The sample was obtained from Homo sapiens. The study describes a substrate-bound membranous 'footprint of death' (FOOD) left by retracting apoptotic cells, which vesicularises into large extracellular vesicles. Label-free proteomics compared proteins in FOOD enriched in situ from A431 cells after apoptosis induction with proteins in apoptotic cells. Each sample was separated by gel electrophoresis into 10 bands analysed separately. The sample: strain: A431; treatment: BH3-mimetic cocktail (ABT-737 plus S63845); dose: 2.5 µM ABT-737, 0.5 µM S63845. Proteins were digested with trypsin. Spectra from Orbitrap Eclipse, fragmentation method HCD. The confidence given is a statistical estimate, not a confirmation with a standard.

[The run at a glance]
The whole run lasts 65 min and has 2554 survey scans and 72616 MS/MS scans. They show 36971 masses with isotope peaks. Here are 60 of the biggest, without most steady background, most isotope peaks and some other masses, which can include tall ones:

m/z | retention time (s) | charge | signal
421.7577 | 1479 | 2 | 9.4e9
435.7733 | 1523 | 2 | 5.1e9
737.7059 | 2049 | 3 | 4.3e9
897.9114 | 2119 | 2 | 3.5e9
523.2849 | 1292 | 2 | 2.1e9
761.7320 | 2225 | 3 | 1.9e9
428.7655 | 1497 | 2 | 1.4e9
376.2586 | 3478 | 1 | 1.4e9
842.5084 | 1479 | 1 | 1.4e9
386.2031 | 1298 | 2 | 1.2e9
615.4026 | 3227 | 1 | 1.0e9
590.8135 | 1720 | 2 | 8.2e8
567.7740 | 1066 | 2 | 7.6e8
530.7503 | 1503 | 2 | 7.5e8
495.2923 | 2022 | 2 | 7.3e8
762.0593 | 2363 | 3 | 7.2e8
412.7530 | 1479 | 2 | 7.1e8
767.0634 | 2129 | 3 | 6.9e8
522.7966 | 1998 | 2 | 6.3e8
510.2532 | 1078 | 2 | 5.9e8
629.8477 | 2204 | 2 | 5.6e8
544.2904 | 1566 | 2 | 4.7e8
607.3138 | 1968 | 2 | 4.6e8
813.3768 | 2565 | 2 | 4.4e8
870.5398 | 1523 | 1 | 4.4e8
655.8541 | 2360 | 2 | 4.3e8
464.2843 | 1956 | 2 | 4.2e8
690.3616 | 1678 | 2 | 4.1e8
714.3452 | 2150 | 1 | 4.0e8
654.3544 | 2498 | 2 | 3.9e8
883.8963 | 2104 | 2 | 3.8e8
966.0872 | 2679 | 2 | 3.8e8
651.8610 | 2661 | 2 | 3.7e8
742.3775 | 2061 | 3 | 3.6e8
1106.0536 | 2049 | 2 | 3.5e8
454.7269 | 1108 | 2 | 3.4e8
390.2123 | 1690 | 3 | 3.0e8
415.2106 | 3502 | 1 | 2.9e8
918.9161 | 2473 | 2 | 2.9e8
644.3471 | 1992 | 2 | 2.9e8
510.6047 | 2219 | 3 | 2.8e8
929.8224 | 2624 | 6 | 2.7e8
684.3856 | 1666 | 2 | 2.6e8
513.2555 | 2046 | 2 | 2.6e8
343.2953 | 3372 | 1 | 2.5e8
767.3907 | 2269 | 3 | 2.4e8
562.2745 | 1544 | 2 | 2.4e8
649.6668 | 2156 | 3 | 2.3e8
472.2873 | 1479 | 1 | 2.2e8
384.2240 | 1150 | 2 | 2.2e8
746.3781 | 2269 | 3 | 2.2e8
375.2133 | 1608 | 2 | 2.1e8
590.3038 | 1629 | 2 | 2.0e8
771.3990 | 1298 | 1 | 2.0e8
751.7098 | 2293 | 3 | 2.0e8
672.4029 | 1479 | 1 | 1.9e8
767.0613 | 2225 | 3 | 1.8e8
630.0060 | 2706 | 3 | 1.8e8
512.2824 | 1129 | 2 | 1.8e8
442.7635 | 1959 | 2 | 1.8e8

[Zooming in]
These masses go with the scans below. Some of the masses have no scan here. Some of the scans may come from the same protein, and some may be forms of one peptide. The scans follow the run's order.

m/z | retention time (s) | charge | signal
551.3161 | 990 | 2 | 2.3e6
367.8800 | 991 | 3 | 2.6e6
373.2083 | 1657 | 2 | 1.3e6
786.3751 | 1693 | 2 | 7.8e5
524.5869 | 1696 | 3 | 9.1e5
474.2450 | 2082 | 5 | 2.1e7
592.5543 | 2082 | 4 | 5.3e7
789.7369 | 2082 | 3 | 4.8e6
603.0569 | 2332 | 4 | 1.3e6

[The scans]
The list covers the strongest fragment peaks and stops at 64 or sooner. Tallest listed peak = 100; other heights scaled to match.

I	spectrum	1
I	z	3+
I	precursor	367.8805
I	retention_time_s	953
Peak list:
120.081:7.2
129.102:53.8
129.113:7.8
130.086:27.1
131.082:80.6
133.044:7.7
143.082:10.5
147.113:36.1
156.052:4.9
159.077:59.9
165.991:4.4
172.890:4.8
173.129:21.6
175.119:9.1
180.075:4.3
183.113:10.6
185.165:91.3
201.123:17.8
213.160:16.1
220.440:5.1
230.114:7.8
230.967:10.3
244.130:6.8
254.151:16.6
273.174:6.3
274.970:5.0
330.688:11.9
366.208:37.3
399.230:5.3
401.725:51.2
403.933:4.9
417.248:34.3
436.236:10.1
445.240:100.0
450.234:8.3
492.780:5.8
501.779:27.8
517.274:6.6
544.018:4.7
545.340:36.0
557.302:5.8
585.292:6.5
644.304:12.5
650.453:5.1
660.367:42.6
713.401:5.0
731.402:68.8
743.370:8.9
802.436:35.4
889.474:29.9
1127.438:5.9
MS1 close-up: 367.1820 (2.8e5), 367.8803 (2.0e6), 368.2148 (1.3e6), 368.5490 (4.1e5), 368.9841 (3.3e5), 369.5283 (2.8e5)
Peak identities: 147.113: y1 +K, 417.248: y4 +GNV, 545.340: y5 +K, 273.174: y5²⁺, 660.367: y6 +D, 330.688: y6²⁺, 731.402: y7 +A, 366.208: y7²⁺, 802.436: y8 +A, 401.725: y8²⁺, 889.474: y9 +S, 445.240: y9²⁺, 501.779: y10²⁺ +L, 213.160: b2 +VL, 129.102: y1-H2O, 130.086: y1-NH3, 713.401: y7-H2O, 436.236: y9-H2O²⁺, 492.780: y10-H2O²⁺, 185.165: a2, 131.082: SA-CO internal, 143.082: AA internal, 159.077: SA internal, 173.129: LS-CO internal, 183.113: LS-H2O internal, 201.123: LS internal, 230.114: SAA internal, 244.130: DK internal
Best match: VLSAADKGNVK (prob. 99%)
Source protein: Hemoglobin subunit alpha (HBA, P01966, Bos taurus) (or a close relative), a common contaminant

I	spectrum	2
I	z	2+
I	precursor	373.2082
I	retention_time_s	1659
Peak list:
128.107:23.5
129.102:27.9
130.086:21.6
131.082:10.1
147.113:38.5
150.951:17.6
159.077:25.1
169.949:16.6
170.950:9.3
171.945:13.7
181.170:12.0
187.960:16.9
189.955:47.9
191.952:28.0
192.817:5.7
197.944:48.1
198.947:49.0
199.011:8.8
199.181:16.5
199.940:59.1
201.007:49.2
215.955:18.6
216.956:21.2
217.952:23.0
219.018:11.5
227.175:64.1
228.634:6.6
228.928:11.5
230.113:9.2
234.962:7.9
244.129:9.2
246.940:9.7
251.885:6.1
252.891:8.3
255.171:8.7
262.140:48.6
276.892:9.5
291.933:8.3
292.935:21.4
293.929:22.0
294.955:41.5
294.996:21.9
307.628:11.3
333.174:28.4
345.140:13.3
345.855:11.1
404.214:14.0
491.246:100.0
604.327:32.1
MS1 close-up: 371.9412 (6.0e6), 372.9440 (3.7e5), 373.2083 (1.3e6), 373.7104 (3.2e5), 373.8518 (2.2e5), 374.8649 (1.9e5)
Peak identities: 147.113: y1 +K, 262.140: y2 +D, 333.174: y3 +A, 404.214: y4 +A, 491.246: y5 +S, 604.327: y6 +L, 255.171: b2 +[+42.0106]-VL, 129.102: y1-H2O, 130.086: y1-NH3, 244.129: y2-H2O, 227.175: a2, 230.113: SAA internal, 345.140: SAAD internal
Best match: [+42.0106]-VLSAADK (prob. 99%)
Source protein: Hemoglobin subunit alpha (HBA, P01966, Bos taurus) (or a close relative), a common contaminant

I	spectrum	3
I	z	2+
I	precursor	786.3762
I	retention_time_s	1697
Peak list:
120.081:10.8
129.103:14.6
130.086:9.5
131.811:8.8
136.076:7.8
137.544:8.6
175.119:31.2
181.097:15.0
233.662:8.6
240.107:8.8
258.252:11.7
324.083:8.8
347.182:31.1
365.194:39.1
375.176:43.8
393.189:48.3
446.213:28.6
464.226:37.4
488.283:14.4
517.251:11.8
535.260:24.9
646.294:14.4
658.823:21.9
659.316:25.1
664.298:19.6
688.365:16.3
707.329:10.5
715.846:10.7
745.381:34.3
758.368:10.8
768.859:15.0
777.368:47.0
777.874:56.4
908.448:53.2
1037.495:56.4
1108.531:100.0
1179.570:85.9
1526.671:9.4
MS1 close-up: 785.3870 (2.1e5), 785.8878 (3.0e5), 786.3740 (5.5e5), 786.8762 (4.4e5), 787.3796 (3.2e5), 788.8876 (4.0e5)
Peak identities: 175.119: y1 +R, 488.283: y4 +ALE, 688.365: y6 +AE, 745.381: y7 +G, 908.448: y8 +Y, 1037.495: y9 +E, 1108.531: y10 +A, 1179.570: y11 +A, 658.823: y12²⁺ +H, 715.846: y14²⁺ +GG, 393.189: b4, 464.226: b5 +A, 535.260: b6 +A, 664.298: b7 +E, 707.329: y14-NH3²⁺, 181.097: b2-H2O, 375.176: b4-H2O, 446.213: b5-H2O, 517.251: b6-H2O, 646.294: b7-H2O, 365.194: a4, 777.368: p-H2O²⁺, 777.874: p-NH3²⁺, 136.076: imm. Y
Best match: [+42.0106]-VGGHAAEYGAEALER (prob. 90%)
Source protein: Hemoglobin subunit alpha (HBA, P01966, Bos taurus) (or a close relative), a common contaminant

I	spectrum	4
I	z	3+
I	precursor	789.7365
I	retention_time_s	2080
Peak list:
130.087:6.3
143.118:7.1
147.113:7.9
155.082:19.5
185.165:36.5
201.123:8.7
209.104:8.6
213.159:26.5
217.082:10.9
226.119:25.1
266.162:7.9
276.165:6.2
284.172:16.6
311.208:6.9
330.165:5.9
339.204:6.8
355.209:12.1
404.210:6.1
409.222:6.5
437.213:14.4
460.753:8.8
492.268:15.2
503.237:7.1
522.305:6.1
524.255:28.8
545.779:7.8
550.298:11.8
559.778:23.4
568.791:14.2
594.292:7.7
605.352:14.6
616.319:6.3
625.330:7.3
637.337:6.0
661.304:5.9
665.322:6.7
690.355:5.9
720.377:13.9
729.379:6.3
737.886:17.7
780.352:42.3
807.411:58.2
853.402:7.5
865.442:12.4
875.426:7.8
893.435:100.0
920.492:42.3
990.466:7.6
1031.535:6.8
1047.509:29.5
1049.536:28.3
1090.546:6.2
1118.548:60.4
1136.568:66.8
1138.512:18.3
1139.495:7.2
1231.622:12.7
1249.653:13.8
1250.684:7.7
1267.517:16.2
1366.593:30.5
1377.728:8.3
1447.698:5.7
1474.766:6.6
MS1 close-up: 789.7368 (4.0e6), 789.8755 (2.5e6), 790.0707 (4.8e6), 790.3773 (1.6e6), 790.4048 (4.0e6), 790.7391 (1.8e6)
Peak identities: 147.113: y1 +K, 284.172: y2 +H, 355.209: y3 +A, 492.268: y4 +H, 605.352: y5 +L, 720.377: y6 +D, 807.411: y7 +S, 404.210: y7²⁺, 920.492: y8 +L, 460.753: y8²⁺, 1049.536: y9 +E, 1136.568: y10 +S, 568.791: y10²⁺, 1249.653: y11 +L, 625.330: y11²⁺, 1474.766: y14 +PGA, 737.886: y14²⁺, 437.213: b4, 550.298: b5 +L, 665.322: b6 +D, 780.352: b7 +D, 893.435: b8 +L, 1047.509: b10 +PG, 524.255: b10²⁺, 1118.548: b11 +A, 559.778: b11²⁺, 1231.622: b12 +L, 616.319: b12²⁺, 1447.698: b14 +SE, 130.087: y1-NH3, 266.162: y2-H2O, 1031.535: y9-H2O, 729.379: y14-NH3²⁺, 875.426: b8-H2O, 143.118: a2, 409.222: a4, 522.305: a5, 865.442: a8, 1090.546: a11, 155.082: PG internal, 201.123: LS internal, 209.104: HA internal, 217.082: SE internal, 226.119: PGA internal, 330.165: LSE internal, 339.204: LPGA internal
Best match: AVEHLDDLPGALSELSDLHAHK (prob. 99%)
Source protein: Hemoglobin subunit alpha (HBA, P01966, Bos taurus) (or a close relative), a common contaminant

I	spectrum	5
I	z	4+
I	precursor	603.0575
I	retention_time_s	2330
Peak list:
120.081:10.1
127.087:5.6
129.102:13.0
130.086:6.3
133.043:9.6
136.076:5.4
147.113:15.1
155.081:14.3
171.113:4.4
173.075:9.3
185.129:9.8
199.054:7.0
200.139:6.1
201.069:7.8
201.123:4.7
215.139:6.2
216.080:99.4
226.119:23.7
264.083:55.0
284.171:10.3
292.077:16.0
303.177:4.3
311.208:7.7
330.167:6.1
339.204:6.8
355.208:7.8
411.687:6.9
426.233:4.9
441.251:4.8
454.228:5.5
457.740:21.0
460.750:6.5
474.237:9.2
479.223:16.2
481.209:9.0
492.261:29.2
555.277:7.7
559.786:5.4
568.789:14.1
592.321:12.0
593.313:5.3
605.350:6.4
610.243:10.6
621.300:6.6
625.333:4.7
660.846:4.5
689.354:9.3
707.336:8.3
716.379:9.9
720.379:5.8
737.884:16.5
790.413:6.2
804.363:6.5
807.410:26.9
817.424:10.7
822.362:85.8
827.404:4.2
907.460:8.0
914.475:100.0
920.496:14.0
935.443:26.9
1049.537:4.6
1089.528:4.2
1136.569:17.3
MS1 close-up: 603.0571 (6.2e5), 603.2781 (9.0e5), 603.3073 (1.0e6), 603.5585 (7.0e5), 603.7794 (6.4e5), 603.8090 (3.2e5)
Compared with scan 4, this peptide measures about 42.01 Da heavier. Shared peaks include scan 4's y7, y8, y8²⁺, y9, y10, y10²⁺, y11²⁺ and y14²⁺. Shifted by that mass: that scan's b4 to 479.223, b6 to 707.336, b7 to 822.362, b8 to 935.443, b10 to 1089.528.
Peak identities: 147.113: y1 +K, 284.171: y2 +H, 355.208: y3 +A, 492.261: y4 +H, 605.350: y5 +L, 303.177: y5²⁺, 720.379: y6 +D, 807.410: y7 +S, 920.496: y8 +L, 460.750: y8²⁺, 1049.537: y9 +E, 1136.569: y10 +S, 568.789: y10²⁺, 625.333: y11²⁺ +L, 660.846: y12²⁺ +A, 689.354: y13²⁺ +G, 737.884: y14²⁺ +P, 479.223: b4, 707.336: b6 +LD, 822.362: b7 +D, 411.687: b7²⁺, 935.443: b8 +L, 1089.528: b10 +PG, 129.102: y1-H2O, 130.086: y1-NH3, 559.786: y10-H2O²⁺, 185.129: a2, 127.087: PG-CO internal, 155.081: PG internal, 201.123: LS internal, 226.119: PGA internal, 330.167: LSE internal, 339.204: LPGA internal, 426.233: PGALS internal, 555.277: PGALSE internal
Best match: [+42.0106]-AVEHLDDLPGALSELSDLHAHK (prob. 50%)
Source protein: Hemoglobin subunit alpha (HBA, P01966, Bos taurus) (or a close relative), a common contaminant, if the peptide is right

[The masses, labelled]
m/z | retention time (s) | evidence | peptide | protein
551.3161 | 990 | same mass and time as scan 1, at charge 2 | VLSAADKGNVK | HBA of Bos taurus (or a close relative), a contaminant
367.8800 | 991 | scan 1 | VLSAADKGNVK | HBA of Bos taurus (or a close relative), a contaminant
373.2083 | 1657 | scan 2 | [+42.0106]-VLSAADK | HBA of Bos taurus (or a close relative), a contaminant
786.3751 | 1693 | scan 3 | [+42.0106]-VGGHAAEYGAEALER | HBA of Bos taurus (or a close relative), a contaminant
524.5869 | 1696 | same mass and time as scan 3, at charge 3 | [+42.0106]-VGGHAAEYGAEALER | HBA of Bos taurus (or a close relative), a contaminant
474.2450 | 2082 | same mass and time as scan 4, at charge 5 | AVEHLDDLPGALSELSDLHAHK | HBA of Bos taurus (or a close relative), a contaminant
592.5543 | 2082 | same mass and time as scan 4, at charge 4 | AVEHLDDLPGALSELSDLHAHK | HBA of Bos taurus (or a close relative), a contaminant
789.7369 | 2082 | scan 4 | AVEHLDDLPGALSELSDLHAHK | HBA of Bos taurus (or a close relative), a contaminant
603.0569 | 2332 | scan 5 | [+42.0106]-AVEHLDDLPGALSELSDLHAHK (uncertain) | HBA of Bos taurus (or a close relative), a contaminant, if the peptide is right

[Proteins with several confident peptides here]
- Scans 1, 2, 3 and 4: 4 peptides of Hemoglobin subunit alpha (HBA, P01966, Bos taurus), a common contaminant. These scans cover residues 2-12, 18-32 and 70-91 of its 142 residues. Scan 5 may belong here too.